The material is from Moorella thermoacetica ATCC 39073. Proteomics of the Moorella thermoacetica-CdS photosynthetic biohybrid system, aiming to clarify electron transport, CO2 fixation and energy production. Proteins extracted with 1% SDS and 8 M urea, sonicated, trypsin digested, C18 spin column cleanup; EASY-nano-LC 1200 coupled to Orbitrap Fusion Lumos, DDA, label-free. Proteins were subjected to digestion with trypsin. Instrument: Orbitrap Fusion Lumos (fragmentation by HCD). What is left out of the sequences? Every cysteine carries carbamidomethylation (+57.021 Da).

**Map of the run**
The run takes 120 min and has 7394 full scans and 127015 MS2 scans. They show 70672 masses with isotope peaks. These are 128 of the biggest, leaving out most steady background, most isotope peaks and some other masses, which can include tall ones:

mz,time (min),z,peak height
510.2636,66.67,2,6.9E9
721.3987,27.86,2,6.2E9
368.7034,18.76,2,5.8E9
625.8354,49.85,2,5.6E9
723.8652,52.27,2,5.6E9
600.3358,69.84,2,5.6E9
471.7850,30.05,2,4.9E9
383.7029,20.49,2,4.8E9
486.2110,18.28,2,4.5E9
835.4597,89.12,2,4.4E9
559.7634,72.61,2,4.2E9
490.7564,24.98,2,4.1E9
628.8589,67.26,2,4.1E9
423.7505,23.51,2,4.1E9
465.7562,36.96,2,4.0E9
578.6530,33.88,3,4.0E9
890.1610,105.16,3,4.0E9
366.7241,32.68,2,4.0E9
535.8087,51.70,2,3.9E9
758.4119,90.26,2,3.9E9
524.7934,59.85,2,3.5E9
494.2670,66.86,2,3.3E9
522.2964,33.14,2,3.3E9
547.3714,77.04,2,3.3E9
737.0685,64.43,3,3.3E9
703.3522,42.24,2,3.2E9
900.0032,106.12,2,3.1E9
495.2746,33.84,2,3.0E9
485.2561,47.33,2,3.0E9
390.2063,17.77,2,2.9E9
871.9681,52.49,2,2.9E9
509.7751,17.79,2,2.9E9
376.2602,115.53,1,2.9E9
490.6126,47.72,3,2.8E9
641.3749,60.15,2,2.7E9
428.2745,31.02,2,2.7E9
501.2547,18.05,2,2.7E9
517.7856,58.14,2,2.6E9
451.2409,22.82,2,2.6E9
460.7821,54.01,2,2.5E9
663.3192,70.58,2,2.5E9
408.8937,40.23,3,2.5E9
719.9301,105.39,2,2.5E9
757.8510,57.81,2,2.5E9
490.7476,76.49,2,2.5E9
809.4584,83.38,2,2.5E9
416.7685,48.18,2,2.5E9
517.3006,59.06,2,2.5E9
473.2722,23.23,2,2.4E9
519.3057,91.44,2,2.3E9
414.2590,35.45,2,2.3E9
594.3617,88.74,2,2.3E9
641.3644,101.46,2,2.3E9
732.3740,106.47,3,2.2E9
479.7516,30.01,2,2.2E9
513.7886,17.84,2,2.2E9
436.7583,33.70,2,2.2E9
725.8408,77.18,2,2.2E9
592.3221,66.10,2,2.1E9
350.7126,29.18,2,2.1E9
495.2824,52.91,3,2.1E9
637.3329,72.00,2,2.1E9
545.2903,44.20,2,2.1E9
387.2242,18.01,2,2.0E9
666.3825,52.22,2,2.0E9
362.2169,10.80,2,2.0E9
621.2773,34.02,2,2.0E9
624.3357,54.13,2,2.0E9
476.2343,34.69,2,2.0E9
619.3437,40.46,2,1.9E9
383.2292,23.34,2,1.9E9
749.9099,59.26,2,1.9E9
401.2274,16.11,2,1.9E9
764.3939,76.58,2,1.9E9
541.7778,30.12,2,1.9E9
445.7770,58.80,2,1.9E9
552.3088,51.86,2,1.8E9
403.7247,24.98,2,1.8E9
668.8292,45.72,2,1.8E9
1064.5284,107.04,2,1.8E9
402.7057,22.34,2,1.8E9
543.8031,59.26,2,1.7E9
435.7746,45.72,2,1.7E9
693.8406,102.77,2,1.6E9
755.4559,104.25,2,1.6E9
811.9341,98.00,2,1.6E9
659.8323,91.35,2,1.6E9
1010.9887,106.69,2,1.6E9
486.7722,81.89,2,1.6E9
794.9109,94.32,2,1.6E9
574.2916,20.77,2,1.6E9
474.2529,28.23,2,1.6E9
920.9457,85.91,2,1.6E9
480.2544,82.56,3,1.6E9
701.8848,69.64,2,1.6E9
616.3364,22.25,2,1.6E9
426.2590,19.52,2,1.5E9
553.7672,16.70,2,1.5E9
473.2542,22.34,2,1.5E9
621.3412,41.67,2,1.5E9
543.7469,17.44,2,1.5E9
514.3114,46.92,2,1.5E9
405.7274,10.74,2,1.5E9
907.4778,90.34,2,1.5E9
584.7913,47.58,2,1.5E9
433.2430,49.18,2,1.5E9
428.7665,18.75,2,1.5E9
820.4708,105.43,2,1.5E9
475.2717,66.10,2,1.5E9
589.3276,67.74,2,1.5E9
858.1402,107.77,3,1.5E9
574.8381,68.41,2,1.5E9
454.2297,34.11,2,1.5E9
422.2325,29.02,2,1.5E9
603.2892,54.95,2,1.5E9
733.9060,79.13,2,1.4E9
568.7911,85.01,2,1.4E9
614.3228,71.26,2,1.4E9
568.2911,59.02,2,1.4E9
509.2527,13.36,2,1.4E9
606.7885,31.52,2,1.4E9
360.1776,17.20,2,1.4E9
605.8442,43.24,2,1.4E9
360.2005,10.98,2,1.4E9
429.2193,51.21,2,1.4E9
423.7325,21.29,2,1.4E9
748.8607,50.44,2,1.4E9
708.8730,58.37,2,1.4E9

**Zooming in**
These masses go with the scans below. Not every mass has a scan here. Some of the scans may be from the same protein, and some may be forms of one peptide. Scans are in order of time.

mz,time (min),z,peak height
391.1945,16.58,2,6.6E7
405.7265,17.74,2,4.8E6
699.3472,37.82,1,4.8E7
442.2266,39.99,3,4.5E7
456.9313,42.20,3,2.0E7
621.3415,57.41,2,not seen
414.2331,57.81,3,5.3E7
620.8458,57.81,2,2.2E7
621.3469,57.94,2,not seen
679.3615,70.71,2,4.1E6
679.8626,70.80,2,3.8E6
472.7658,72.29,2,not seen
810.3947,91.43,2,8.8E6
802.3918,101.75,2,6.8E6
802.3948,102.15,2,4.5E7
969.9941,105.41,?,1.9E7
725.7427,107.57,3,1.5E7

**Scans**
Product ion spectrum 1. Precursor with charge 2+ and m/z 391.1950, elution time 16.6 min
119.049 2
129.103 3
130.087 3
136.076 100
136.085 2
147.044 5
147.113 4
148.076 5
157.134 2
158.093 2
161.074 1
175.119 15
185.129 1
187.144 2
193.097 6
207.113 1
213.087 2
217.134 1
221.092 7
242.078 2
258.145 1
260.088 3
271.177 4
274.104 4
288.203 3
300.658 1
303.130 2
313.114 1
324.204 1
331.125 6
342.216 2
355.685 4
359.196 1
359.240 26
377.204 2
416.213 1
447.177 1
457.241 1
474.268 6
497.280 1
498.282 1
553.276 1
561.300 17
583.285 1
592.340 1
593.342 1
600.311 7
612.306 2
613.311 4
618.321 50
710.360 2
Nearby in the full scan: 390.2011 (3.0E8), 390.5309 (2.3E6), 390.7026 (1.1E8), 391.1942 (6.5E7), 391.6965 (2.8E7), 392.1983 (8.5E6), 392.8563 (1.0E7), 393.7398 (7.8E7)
Possible peptides:
- YGSDAIR (0.99)
From: Methionine--tRNA ligase (metG, Q2RMF2)
What each peak is: 136.08: Y immonium | 157.13: internal-AI-CO | 158.09: y_1-NH3 | 175.12: y_1 | 185.13: internal-AI | 193.10: a_2 | 221.09: b_2 | 242.08: internal-GSD-H2O | 260.09: internal-GSD | 271.18: y_2-NH3 | 274.10: internal-SDA | 288.20: y_2 | 300.66: y_6-H2O++ | 331.13: internal-GSDA | 342.22: y_3-NH3 | 359.24: y_3 | 457.24: y_4-NH3 | 474.27: y_4 | 561.30: y_5 | 600.31: y_6-H2O | 618.32: y_6

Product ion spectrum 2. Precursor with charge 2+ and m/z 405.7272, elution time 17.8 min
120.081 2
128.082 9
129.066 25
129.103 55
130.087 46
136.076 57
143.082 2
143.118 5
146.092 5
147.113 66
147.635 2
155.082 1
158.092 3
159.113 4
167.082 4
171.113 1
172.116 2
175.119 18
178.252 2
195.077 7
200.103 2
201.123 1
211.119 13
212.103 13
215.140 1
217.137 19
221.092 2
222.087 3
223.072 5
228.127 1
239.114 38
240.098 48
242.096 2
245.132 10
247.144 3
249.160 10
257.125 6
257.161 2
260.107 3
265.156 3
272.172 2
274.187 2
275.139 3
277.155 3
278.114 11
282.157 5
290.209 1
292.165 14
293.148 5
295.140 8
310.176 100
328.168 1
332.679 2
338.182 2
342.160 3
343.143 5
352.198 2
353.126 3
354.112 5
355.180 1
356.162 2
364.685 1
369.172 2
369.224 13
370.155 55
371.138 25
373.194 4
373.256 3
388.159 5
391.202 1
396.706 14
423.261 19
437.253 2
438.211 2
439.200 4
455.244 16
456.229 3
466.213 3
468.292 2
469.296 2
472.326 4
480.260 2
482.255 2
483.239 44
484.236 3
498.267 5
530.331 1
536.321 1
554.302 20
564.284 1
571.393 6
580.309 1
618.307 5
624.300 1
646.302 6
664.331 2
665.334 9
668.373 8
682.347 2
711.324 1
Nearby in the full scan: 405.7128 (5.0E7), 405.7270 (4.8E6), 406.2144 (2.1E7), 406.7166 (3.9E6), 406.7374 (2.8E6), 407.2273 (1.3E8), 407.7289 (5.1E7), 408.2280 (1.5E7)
Possible peptides:
- AAGIEPPR (0.70)
- something unlisted (0.30)
From: Methionine--tRNA ligase (metG, Q2RMF2), if the peptide is right
What each peak is: 143.08: b_2 | 158.09: y_1-NH3 | 175.12: y_1 | 200.10: b_3 | 272.17: y_2 | 352.20: y_3-NH3 | 369.22: y_3 | 480.26: y_4-H2O | 498.27: y_4 | 668.37: y_6

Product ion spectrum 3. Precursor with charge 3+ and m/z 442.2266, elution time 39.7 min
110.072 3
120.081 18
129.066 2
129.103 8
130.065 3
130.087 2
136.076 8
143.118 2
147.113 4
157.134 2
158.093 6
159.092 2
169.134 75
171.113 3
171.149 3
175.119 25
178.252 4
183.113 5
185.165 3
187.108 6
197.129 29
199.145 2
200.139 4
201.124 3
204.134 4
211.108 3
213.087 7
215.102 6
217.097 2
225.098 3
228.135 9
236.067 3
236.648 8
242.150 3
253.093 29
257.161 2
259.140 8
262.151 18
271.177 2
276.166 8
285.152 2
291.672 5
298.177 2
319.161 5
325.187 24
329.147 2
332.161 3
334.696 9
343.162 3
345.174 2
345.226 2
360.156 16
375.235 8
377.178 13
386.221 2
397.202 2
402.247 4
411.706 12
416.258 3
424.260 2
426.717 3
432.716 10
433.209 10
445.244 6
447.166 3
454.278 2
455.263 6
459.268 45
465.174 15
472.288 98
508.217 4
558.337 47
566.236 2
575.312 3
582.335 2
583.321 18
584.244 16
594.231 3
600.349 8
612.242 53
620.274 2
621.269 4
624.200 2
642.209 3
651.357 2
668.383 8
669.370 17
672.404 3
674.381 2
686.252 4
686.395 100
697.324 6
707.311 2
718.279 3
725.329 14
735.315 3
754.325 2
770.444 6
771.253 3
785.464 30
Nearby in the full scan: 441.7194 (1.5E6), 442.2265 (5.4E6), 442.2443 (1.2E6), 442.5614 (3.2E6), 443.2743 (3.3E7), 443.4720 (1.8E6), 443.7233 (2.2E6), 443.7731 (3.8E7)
Possible peptides:
- DHPDFIQPVTR (0.99)
From: Methionine--tRNA ligase (metG, Q2RMF2)
What each peak is: 110.07: H immonium | 120.08: F immonium | 158.09: y_1-NH3 | 175.12: y_1 | 225.10: a_2 | 228.14: y_4-NH3++ | 236.65: y_4++ | 253.09: b_2 | 259.14: y_2-NH3 | 276.17: y_2 | 291.67: y_5-H2O++ | 298.18: internal-PVT | 325.19: internal-QPV | 360.16: internal-PDF | 375.24: y_3 | 447.17: b_4-H2O | 454.28: y_4-H2O | 455.26: y_4-NH3 | 465.17: b_4 | 472.29: y_4 | 582.34: y_5-H2O | 583.32: y_5-NH3 | 584.24: a_5 | 594.23: b_5-H2O | 600.35: y_5 | 612.24: b_5 | 707.31: b_6-H2O | 725.33: b_6

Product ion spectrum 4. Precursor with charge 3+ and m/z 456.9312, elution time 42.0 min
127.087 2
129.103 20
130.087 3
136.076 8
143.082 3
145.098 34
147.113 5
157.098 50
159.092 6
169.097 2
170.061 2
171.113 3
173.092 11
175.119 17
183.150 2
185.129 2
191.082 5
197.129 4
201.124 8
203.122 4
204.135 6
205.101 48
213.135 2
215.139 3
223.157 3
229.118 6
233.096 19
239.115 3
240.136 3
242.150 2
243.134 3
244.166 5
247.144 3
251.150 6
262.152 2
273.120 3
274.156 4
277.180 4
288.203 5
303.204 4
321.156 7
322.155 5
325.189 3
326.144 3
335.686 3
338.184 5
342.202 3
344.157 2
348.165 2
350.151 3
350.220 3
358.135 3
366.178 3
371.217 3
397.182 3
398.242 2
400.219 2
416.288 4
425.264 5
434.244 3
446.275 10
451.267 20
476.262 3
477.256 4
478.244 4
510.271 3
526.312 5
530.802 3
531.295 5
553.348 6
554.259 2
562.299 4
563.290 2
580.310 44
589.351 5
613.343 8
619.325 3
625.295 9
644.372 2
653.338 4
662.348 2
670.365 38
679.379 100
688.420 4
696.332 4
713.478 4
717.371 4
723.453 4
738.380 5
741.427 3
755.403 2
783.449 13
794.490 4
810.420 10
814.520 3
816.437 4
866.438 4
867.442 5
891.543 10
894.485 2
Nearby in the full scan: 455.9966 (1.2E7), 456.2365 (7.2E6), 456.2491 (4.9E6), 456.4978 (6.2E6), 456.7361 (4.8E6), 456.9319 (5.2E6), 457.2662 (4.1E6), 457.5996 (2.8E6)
Possible peptides:
- KYWPAAVHLVGK (0.90)
From: Methionine--tRNA ligase (metG, Q2RMF2)
What each peak is: 129.10: y_1-H2O | 130.09: y_1-NH3 | 136.08: Y immonium | 147.11: y_1 | 159.09: W immonium | 204.14: y_2 | 274.16: b_2-H2O | 277.18: y_5++ | 303.20: y_3 | 416.29: y_4 | 446.28: y_9++ | 477.26: b_8++ | 478.24: b_3 | 530.80: y_10-NH3++ | 553.35: y_5 | 717.37: b_6 | 723.45: y_7 | 794.49: y_8 | 816.44: b_7 | 891.54: y_9
Likely also present: TMVELYR (2+), giving 175.12: y_1 | 233.10: b_2 | 338.18: y_2 | 451.27: y_3 | 580.31: y_4 | 679.38: y_5 | 810.42: y_6

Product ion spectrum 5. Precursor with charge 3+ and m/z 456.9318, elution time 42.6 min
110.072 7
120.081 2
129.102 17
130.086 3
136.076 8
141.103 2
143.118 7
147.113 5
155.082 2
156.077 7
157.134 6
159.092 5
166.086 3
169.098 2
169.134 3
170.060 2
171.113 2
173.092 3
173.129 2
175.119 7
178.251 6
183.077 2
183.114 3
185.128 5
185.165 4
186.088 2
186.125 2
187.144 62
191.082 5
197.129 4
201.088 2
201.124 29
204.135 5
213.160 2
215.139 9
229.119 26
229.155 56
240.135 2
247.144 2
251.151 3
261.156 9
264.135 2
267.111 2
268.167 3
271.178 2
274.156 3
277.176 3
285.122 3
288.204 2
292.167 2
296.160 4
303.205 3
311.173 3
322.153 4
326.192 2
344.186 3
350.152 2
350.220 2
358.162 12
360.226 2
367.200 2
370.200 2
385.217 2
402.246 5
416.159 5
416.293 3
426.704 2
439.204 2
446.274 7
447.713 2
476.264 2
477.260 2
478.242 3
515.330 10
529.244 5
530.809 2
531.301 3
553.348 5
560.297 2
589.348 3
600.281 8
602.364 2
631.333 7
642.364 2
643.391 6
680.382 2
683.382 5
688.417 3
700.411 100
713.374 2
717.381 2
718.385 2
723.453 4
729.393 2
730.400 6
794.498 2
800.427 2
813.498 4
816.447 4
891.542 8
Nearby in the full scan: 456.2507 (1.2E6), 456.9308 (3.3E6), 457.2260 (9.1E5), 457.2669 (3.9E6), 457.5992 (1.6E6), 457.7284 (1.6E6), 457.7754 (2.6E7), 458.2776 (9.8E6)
Same precursor as scan 4. Recurring here: that scan's y_3, y_4, y_5, y_5++, y_7, y_8, y_9 and y_9++.
Possible peptides:
- KYWPAAVHLVGK (0.90)
From: Methionine--tRNA ligase (metG, Q2RMF2)
What each peak is: 110.07: H immonium | 129.10: y_1-H2O | 130.09: y_1-NH3 | 136.08: Y immonium | 147.11: y_1 | 159.09: W immonium | 186.13: y_2-H2O | 204.14: y_2 | 274.16: b_2-H2O | 277.18: y_5++ | 292.17: b_2 | 303.21: y_3 | 416.29: y_4 | 446.27: y_9++ | 477.26: b_8++ | 478.24: b_3 | 530.81: y_10-NH3++ | 553.35: y_5 | 717.38: b_6 | 723.45: y_7 | 794.50: y_8 | 816.45: b_7 | 891.54: y_9
Likely also present: TLGQLNLR (2+), giving 175.12: y_1 | 215.14: b_2 | 288.20: y_2 | 402.25: y_3 | 515.33: y_4 | 643.39: y_5 | 700.41: y_6 | 813.50: y_7

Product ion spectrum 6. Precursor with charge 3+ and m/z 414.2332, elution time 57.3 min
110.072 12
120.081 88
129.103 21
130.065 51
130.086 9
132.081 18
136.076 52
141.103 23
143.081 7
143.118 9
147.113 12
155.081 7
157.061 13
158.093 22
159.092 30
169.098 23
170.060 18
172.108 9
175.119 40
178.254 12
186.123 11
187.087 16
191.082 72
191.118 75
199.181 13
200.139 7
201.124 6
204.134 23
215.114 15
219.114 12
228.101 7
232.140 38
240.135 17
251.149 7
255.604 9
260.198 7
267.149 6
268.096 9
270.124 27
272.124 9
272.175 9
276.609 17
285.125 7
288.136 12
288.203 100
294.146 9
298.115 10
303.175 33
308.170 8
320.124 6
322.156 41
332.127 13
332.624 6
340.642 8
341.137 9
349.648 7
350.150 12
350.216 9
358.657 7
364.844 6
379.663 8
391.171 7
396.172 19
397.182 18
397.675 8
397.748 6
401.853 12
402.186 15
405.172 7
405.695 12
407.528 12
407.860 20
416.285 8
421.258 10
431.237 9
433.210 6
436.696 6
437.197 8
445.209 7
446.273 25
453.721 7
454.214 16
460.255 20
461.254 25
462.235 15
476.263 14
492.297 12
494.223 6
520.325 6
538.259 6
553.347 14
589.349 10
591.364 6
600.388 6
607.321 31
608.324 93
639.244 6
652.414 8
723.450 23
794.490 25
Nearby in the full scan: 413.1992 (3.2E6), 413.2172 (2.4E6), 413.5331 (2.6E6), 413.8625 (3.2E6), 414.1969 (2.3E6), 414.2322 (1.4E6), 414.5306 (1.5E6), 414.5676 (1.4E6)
Relative to scan 4, this peptide measures about 128.09 Da lighter. Shared peaks include that scan's y_1, y_2, y_4, y_5, y_7, y_8 and y_9++. Shifted by that mass: that scan's b_3 to 350.15 (b_2 here).
Possible peptides:
- YWPAAVHLVGK (0.99)
From: Methionine--tRNA ligase (metG, Q2RMF2)
What each peak is: 110.07: H immonium | 129.10: y_1-H2O | 130.09: y_1-NH3 | 136.08: Y immonium | 147.11: y_1 | 159.09: W immonium | 186.12: y_2-H2O | 204.13: y_2 | 322.16: a_2 | 350.15: b_2 | 397.75: y_8++ | 416.29: y_4 | 446.27: y_9++ | 553.35: y_5 | 652.41: y_6 | 723.45: y_7 | 794.49: y_8

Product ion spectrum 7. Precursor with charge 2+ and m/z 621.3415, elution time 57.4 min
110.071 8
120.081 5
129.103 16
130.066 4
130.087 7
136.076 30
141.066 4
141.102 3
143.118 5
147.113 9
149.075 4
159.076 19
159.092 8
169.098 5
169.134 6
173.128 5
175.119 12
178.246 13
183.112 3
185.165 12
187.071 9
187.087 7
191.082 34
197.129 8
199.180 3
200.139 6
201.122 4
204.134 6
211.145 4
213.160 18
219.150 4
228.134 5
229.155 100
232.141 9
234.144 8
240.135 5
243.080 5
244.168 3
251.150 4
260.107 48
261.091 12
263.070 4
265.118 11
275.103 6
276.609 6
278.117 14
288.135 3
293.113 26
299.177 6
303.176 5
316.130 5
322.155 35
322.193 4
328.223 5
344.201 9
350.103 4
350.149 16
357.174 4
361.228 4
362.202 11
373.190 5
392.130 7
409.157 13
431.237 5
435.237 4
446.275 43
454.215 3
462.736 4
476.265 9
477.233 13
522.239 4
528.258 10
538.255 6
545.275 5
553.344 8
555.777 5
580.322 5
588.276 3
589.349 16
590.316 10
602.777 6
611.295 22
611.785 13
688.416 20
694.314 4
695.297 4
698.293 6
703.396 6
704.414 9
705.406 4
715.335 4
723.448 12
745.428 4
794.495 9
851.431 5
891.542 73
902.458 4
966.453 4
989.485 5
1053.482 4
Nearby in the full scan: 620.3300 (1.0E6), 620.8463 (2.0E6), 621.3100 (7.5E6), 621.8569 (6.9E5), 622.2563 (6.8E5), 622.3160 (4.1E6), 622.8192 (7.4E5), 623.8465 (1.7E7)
Possible peptides:
- YWPAAVHLVGK with an M+1 precursor (0.90)
From: Methionine--tRNA ligase (metG, Q2RMF2)
What each peak is: 110.07: H immonium | 129.10: y_1-H2O | 130.09: y_1-NH3 | 136.08: Y immonium | 147.11: y_1 | 159.09: W immonium | 204.13: y_2 | 240.14: internal-PAA | 322.16: a_2 | 350.15: b_2 | 446.28: y_9++ | 476.27: internal-PAAVH | 553.34: y_5 | 589.35: internal-PAAVHL | 723.45: y_7 | 794.50: y_8 | 891.54: y_9

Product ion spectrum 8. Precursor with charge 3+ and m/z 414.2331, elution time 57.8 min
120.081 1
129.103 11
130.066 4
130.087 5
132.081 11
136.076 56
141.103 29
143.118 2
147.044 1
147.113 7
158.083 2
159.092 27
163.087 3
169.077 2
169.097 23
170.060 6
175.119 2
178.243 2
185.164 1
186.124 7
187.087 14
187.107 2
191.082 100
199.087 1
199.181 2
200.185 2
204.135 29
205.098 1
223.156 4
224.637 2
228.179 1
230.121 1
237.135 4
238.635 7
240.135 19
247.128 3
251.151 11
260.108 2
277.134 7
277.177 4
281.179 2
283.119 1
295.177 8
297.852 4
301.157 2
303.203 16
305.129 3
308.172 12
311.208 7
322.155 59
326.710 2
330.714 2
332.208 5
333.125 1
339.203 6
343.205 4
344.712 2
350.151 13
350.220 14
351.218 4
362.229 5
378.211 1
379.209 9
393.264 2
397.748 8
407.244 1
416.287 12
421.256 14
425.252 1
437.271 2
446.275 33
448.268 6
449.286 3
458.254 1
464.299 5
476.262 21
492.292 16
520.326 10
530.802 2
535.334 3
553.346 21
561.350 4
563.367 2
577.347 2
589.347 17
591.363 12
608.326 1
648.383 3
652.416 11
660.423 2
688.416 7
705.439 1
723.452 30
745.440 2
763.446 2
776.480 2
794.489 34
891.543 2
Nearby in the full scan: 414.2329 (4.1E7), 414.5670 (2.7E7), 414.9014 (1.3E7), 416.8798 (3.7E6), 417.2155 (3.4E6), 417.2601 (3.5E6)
Same precursor as scan 6 and at about the same time. Recurring here: that scan's y_2, y_4, y_5, y_6, y_7, y_8, y_8++ and y_9++.
Possible peptides:
- YWPAAVHLVGK (0.99)
From: Methionine--tRNA ligase (metG, Q2RMF2)
What each peak is: 129.10: y_1-H2O | 130.09: y_1-NH3 | 136.08: Y immonium | 141.10: internal-PA-CO | 147.11: y_1 | 159.09: W immonium | 169.10: internal-PA | 186.12: y_2-H2O | 187.11: y_2-NH3 | 204.14: y_2 | 223.16: internal-HL-CO | 237.14: internal-VH | 240.14: internal-PAA | 251.15: internal-HL | 277.18: y_5++ | 297.85: y_9+++ | 303.20: y_3 | 308.17: internal-AVH | 322.16: a_2 | 326.71: y_6++ | 339.20: internal-PAAV | 350.15: b_2 | 350.22: internal-VHL | 362.23: y_7++ | 379.21: internal-AAVH | 397.75: y_8++ | 407.24: internal-HLVG | 416.29: y_4 | 421.26: internal-AVHL | 446.28: y_9++ | 449.29: internal-VHLV | 476.26: internal-PAAVH | 530.80: y_10-NH3++ | 553.35: y_5 | 589.35: internal-PAAVHL | 652.42: y_6 | 723.45: y_7 | 794.49: y_8 | 891.54: y_9

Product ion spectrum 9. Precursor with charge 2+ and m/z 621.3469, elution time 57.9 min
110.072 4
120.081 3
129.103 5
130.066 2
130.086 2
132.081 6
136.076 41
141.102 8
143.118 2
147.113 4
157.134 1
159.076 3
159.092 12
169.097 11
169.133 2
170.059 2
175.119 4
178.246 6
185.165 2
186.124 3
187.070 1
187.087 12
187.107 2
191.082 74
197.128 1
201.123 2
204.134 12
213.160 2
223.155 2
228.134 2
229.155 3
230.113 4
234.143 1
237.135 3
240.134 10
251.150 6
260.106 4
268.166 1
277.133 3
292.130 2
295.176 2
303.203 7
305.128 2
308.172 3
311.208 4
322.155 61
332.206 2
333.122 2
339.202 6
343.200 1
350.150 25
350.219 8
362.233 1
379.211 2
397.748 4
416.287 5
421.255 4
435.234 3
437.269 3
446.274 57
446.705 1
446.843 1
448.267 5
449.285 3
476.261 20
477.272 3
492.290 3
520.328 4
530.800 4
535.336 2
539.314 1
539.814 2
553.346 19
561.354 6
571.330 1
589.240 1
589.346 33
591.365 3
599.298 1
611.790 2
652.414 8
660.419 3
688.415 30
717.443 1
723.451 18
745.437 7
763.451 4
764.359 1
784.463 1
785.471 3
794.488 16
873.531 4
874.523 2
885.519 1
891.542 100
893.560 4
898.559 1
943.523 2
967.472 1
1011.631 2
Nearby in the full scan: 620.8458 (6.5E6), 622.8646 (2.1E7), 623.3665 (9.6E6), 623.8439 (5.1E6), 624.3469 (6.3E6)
Possible peptides:
- YWPAAVHLVGK with an M+1 precursor (0.99)
From: Methionine--tRNA ligase (metG, Q2RMF2)
What each peak is: 110.07: H immonium | 129.10: y_1-H2O | 130.09: y_1-NH3 | 136.08: Y immonium | 141.10: internal-PA-CO | 147.11: y_1 | 159.09: W immonium | 169.10: internal-PA | 185.17: internal-LV-CO | 186.12: y_2-H2O | 187.11: y_2-NH3 | 204.13: y_2 | 213.16: internal-LV | 223.16: internal-HL-CO | 237.14: internal-VH | 240.13: internal-PAA | 251.15: internal-HL | 303.20: y_3 | 308.17: internal-AVH | 322.16: a_2 | 339.20: internal-PAAV | 350.15: b_2 | 350.22: internal-VHL | 362.23: y_7++ | 379.21: internal-AAVH | 397.75: y_8++ | 416.29: y_4 | 421.26: internal-AVHL | 446.27: y_9++ | 449.29: internal-VHLV | 476.26: internal-PAAVH | 530.80: y_10-NH3++ | 539.31: y_10++ | 539.81: y_10++ iso1 | 553.35: y_5 | 589.35: internal-PAAVHL | 652.41: y_6 | 723.45: y_7 | 794.49: y_8 | 874.52: y_9-NH3 | 891.54: y_9

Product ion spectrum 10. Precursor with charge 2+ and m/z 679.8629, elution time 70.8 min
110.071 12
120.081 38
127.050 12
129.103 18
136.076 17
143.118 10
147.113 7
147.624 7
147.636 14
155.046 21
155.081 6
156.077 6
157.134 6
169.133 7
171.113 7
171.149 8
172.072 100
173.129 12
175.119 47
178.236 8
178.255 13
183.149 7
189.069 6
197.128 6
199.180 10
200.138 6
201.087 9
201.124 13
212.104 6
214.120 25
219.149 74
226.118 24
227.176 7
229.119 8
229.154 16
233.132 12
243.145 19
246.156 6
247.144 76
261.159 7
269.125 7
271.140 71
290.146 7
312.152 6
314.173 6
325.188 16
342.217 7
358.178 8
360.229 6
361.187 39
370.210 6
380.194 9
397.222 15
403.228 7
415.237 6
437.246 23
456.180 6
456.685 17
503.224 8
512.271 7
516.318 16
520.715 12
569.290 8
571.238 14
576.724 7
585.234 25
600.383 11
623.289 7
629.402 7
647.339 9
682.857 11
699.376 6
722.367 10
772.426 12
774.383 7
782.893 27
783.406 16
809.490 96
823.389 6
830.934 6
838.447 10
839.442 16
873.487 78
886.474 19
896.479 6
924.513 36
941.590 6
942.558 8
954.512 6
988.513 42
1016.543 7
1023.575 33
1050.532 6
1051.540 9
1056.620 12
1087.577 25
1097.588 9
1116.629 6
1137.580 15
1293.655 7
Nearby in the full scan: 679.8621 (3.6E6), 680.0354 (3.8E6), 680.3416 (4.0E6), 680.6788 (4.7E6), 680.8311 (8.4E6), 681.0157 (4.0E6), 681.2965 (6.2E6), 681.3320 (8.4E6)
Possible peptides:
- GNVVDPM(+15.99)ILIDR with an M+1 precursor (0.99)
From: Methionine--tRNA ligase (metG, Q2RMF2)
What each peak is: 155.05: b_2-NH3 | 172.07: b_2 | 175.12: y_1 | 243.15: a_3 | 271.14: b_3 | 290.15: y_2 | 314.17: internal-VVD | 358.18: internal-PM(+15.99)I | 370.21: b_4 | 403.23: y_3 | 437.25: y_7++ | 516.32: y_4 | 629.40: y_5 | 699.38: internal-PM(+15.99)ILID | 809.49: y_7-CH4SO | 873.49: y_7 | 924.51: y_8-CH4SO | 988.51: y_8 | 1051.54: b_10-NH3 | 1087.58: y_9

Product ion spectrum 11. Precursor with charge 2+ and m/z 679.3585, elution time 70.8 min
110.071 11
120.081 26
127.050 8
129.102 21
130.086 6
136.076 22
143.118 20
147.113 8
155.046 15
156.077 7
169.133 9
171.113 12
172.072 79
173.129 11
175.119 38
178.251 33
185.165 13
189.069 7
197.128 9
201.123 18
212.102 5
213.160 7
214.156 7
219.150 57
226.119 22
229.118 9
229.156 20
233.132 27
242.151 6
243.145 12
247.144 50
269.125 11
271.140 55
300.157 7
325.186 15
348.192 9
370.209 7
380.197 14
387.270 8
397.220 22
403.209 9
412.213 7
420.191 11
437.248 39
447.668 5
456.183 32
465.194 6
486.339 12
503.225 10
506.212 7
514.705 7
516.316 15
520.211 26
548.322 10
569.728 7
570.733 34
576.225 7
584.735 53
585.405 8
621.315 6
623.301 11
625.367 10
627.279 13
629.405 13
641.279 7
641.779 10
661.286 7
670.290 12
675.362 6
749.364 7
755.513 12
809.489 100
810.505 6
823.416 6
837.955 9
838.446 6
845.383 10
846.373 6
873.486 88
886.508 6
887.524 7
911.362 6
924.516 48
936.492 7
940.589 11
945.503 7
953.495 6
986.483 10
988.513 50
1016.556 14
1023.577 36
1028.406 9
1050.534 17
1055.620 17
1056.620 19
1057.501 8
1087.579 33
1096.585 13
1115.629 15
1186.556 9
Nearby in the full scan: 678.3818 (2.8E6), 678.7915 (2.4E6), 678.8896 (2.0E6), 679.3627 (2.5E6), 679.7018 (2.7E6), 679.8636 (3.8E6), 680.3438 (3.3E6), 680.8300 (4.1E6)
Possible peptides:
- GNVVDPM(+15.99)ILIDR (0.99)
From: Methionine--tRNA ligase (metG, Q2RMF2)
What each peak is: 155.05: b_2-NH3 | 172.07: b_2 | 175.12: y_1 | 243.15: a_3 | 271.14: b_3 | 370.21: b_4 | 437.25: y_7++ | 516.32: y_4 | 629.41: y_5 | 809.49: y_7-CH4SO | 873.49: y_7 | 924.52: y_8-CH4SO | 988.51: y_8 | 1087.58: y_9

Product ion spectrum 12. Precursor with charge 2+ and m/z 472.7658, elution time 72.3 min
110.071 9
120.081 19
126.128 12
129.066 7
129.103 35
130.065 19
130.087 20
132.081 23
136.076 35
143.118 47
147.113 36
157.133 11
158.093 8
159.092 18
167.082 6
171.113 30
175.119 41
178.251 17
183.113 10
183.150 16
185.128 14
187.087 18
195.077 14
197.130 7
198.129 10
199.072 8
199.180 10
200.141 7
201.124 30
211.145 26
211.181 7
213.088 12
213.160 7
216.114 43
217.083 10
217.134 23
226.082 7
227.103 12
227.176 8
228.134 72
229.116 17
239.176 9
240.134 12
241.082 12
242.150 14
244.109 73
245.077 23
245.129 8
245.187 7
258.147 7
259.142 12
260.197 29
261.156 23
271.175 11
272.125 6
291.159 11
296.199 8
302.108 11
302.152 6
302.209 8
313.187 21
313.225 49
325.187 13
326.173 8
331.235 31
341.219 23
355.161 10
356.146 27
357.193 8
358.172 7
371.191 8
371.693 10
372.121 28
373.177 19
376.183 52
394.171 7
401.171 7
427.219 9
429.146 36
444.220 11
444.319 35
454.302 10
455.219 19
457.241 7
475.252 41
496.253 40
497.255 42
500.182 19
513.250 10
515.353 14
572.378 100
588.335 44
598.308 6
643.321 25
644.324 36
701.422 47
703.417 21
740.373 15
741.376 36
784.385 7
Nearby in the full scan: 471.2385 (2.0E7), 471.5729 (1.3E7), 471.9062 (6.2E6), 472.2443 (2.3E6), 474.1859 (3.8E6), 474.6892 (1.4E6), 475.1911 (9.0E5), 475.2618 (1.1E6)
Possible peptides:
- GWLLVDGGK (0.99)
From: Methionine--tRNA ligase (metG, Q2RMF2)
What each peak is: 129.10: y_1-H2O | 130.09: y_1-NH3 | 147.11: y_1 | 159.09: W immonium | 216.11: a_2 | 244.11: b_2 | 261.16: y_3 | 272.13: internal-VDG | 357.19: b_3 | 358.17: y_4-H2O | 376.18: y_4 | 457.24: y_5-H2O | 475.25: y_5 | 588.34: y_6 | 701.42: y_7

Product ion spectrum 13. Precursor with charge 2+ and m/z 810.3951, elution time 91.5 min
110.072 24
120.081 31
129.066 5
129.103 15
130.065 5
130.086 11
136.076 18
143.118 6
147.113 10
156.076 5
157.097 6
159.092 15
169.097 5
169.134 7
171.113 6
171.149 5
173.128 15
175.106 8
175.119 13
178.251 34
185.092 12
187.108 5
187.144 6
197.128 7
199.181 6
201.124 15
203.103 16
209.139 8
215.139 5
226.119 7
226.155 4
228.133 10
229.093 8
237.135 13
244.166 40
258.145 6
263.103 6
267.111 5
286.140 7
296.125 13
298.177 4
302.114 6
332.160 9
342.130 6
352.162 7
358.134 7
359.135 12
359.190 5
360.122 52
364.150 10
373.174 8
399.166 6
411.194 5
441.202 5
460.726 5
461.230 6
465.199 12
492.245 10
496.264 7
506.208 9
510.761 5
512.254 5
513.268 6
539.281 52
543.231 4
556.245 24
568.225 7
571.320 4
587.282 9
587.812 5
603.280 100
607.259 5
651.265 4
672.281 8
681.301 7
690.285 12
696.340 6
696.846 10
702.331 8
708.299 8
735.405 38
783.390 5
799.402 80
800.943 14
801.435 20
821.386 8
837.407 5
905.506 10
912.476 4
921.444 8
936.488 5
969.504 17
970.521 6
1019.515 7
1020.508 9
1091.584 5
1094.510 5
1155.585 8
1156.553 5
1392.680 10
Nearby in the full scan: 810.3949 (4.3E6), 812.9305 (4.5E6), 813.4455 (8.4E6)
Possible peptides:
- TTFDWGIPVPM(+15.99)DPK (0.99)
From: Methionine--tRNA ligase (metG, Q2RMF2)
What each peak is: 120.08: F immonium | 129.10: y_1-H2O | 130.09: y_1-NH3 | 147.11: y_1 | 159.09: W immonium | 175.11: a_2 | 185.09: b_2-H2O | 203.10: b_2 | 226.16: y_2-H2O | 244.17: y_2 | 332.16: b_3-H2O | 359.14: internal-DWG | 359.19: y_3 | 360.12: internal-PM(+15.99)D | 364.15: internal-TFD | 465.20: b_4 | 539.28: y_5-CH4SO | 556.25: internal-PVPM(+15.99)D | 603.28: y_5 | 690.29: b_6-H2O | 708.30: b_6 | 735.41: y_7-CH4SO | 799.40: y_7 | 821.39: b_7 | 905.51: y_9-CH4SO | 912.48: y_8 | 969.50: y_9 | 1091.58: y_10-CH4SO | 1155.59: y_10

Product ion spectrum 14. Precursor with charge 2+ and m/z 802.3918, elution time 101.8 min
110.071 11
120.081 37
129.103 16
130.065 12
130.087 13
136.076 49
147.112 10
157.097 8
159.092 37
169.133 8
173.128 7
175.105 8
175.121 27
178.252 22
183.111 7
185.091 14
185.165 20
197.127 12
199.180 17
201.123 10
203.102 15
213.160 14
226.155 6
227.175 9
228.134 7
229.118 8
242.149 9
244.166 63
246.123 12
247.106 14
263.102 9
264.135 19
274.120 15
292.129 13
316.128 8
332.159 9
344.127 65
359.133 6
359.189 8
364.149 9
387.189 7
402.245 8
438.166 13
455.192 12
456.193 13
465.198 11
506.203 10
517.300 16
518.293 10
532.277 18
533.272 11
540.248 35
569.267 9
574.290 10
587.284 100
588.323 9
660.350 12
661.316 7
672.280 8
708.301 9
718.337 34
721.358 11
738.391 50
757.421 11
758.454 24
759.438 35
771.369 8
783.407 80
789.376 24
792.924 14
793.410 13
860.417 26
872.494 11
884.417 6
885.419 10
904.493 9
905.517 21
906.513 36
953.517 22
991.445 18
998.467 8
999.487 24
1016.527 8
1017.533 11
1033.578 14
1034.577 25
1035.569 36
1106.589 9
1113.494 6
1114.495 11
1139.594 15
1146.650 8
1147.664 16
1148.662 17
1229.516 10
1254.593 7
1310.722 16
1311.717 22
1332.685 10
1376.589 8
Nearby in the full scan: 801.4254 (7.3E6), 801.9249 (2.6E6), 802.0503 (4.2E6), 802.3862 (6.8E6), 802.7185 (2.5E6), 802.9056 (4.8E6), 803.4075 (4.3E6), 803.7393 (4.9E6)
Relative to scan 13, the neutral mass is about 16.01 Da lighter. Recurring here: scan 13's b_2, b_4, b_6, y_1, y_2 and y_3. Shifted by that mass: scan 13's y_5 to 587.28, y_7 to 783.41, y_9 to 953.52, y_10 to 1139.59.
Possible peptides:
- TTFDWGIPVPMDPK (0.90)
From: Methionine--tRNA ligase (metG, Q2RMF2)
What each peak is: 120.08: F immonium | 129.10: y_1-H2O | 130.09: y_1-NH3 | 147.11: y_1 | 159.09: W immonium | 175.11: a_2 | 185.09: b_2-H2O | 203.10: b_2 | 226.16: y_2-H2O | 244.17: y_2 | 332.16: b_3-H2O | 344.13: internal-PMD | 359.13: internal-DWG | 359.19: y_3 | 364.15: internal-TFD | 465.20: b_4 | 506.20: internal-FDWG | 540.25: internal-PVPMD | 569.27: y_5-H2O | 587.28: y_5 | 708.30: b_6 | 783.41: y_7 | 953.52: y_9 | 999.49: b_9-H2O | 1139.59: y_10
Likely also present: VLEASGAELEWEVMAAGEGAQEK (3+), giving 213.16: b_2 | 661.32: y_6 | 718.34: y_7 | 789.38: y_8 | 860.42: y_9 | 991.45: y_10

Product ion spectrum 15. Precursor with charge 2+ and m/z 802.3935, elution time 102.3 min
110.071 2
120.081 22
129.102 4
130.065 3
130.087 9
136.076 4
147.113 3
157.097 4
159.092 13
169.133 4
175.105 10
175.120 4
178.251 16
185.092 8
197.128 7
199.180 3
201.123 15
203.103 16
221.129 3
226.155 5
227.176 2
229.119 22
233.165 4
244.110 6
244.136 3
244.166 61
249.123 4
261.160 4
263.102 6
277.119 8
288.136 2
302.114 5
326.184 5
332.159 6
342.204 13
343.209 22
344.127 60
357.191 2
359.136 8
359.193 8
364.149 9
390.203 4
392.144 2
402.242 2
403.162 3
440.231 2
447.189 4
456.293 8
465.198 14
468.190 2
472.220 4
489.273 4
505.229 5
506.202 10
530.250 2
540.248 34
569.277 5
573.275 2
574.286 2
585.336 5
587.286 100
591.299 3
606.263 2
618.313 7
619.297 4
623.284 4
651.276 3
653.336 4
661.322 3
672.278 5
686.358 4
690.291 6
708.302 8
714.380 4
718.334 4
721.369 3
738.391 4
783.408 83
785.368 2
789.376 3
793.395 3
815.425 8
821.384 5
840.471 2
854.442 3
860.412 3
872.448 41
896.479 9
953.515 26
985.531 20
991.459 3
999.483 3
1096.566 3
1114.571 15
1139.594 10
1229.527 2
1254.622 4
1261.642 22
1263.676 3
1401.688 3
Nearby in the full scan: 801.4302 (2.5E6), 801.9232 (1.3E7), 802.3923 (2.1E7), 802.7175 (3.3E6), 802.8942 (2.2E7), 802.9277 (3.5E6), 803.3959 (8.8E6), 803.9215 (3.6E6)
The same precursor as scan 14. Shared peaks include that scan's b_6, y_1, y_2, y_3, y_5, y_7, y_9 and y_10.
Possible peptides:
- TTFDWGIPVPMDPK (0.99)
From: Methionine--tRNA ligase (metG, Q2RMF2)
What each peak is: 120.08: F immonium | 129.10: y_1-H2O | 130.09: y_1-NH3 | 147.11: y_1 | 159.09: W immonium | 169.13: internal-PV-CO | 175.11: a_2 | 185.09: b_2-H2O | 197.13: internal-PV | 203.10: b_2 | 221.13: internal-TF-CO | 226.16: y_2-H2O | 244.11: internal-WG | 244.17: y_2 | 249.12: internal-TF | 263.10: internal-FD | 302.11: internal-DW | 332.16: b_3-H2O | 344.13: internal-PMD | 357.19: internal-WGI | 359.14: internal-DWG | 359.19: y_3 | 364.15: internal-TFD | 447.19: b_4-H2O | 465.20: b_4 | 472.22: y_4-H2O | 506.20: internal-FDWG | 540.25: internal-PVPMD | 569.28: y_5-H2O | 587.29: y_5 | 619.30: y_11-NH3++ | 623.28: a_5 | 651.28: b_5 | 686.36: y_6 | 690.29: b_6-H2O | 708.30: b_6 | 783.41: y_7 | 793.40: p-H2O++ | 821.38: b_7 | 953.52: y_9 | 1139.59: y_10 | 1254.62: y_11 | 1401.69: y_12
Likely also present: DLIFEIGTEEIPAR (2+), giving 175.12: y_1 | 229.12: b_2 | 342.20: b_3 | 343.21: y_3 | 456.29: y_4 | 489.27: b_4 | 585.34: y_5 | 618.31: b_5 | 714.38: y_6 | 815.43: y_7 | 872.45: y_8 | 985.53: y_9 | 1114.57: y_10 | 1261.64: y_11

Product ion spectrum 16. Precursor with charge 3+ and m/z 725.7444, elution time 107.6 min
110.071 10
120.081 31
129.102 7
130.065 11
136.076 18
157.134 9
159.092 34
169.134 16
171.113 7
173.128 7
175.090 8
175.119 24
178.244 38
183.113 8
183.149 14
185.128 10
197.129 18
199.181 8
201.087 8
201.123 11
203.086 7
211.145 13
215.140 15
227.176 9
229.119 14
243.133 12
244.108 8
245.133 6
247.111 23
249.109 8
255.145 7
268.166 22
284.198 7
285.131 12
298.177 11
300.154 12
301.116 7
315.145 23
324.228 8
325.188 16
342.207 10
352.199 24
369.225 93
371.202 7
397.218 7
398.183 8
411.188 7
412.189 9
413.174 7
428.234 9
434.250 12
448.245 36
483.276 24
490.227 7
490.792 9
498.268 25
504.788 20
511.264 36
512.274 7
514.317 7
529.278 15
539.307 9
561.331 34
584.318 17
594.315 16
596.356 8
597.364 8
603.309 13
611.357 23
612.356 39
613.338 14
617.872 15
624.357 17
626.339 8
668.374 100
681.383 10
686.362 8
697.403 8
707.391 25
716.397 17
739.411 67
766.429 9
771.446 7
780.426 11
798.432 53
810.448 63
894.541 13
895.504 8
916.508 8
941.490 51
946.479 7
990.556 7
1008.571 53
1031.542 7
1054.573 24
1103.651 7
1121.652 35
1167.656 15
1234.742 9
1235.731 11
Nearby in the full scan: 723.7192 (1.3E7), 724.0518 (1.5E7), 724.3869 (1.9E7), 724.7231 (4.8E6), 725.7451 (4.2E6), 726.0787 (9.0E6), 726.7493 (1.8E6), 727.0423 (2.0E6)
Possible peptides:
- FHTIIWPIILMAAGIEPPR (0.99)
From: Methionine--tRNA ligase (metG, Q2RMF2)
What each peak is: 110.07: H immonium | 120.08: F immonium | 159.09: W immonium | 171.11: internal-GI | 175.09: internal-MA-CO | 175.12: y_1 | 183.15: internal-PI-CO | 197.13: internal-TI-H2O | 199.18: internal-II-CO | 203.09: internal-MA | 211.15: internal-PI | 215.14: internal-TI | 227.18: internal-II | 243.13: internal-IE | 245.13: internal-LM | 255.15: y_2-NH3 | 300.15: internal-GIE | 324.23: internal-PII | 352.20: y_3-NH3 | 369.23: y_3 | 397.22: y_8-NH3++ | 448.25: b_7++ | 498.27: y_4 | 504.79: b_8++ | 561.33: b_9++ | 611.36: y_5 | 612.36: b_5 | 617.87: b_10++ | 668.37: y_6 | 739.41: y_7 | 780.43: b_6-H2O | 798.43: b_6 | 810.45: y_8 | 941.49: y_9 | 990.56: b_8-H2O | 1008.57: b_8 | 1054.57: y_10 | 1103.65: b_9-H2O | 1121.65: b_9 | 1167.66: y_11 | 1234.74: b_10

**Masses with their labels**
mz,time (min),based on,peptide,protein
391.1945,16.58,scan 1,YGSDAIR,metG
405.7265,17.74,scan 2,AAGIEPPR (uncertain),"metG, if the peptide is right"
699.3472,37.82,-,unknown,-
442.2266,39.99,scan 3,DHPDFIQPVTR,metG
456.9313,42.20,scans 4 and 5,KYWPAAVHLVGK,metG
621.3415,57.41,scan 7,YWPAAVHLVGK with an M+1 precursor,metG
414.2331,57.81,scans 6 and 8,YWPAAVHLVGK,metG
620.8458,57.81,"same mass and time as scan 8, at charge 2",YWPAAVHLVGK,metG
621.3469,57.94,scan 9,YWPAAVHLVGK with an M+1 precursor,metG
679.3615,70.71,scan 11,GNVVDPM(+15.99)ILIDR,metG
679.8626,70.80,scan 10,GNVVDPM(+15.99)ILIDR with an M+1 precursor,metG
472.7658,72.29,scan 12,GWLLVDGGK,metG
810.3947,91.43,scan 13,TTFDWGIPVPM(+15.99)DPK,metG
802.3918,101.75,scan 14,TTFDWGIPVPMDPK,metG
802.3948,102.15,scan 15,TTFDWGIPVPMDPK,metG
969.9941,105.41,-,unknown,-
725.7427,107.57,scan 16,FHTIIWPIILMAAGIEPPR,metG

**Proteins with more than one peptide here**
- Scans 1, 3, 4, 5, 6, 7, 8, 9, 10, 11, 12, 13, 14, 15 and 16: 8 peptides of Methionine--tRNA ligase (metG, Q2RMF2). These scans cover residues 177-187, 207-220, 249-260, 265-283, 289-297 and 303-321 of its 651 residues. Scan 2 may belong here too.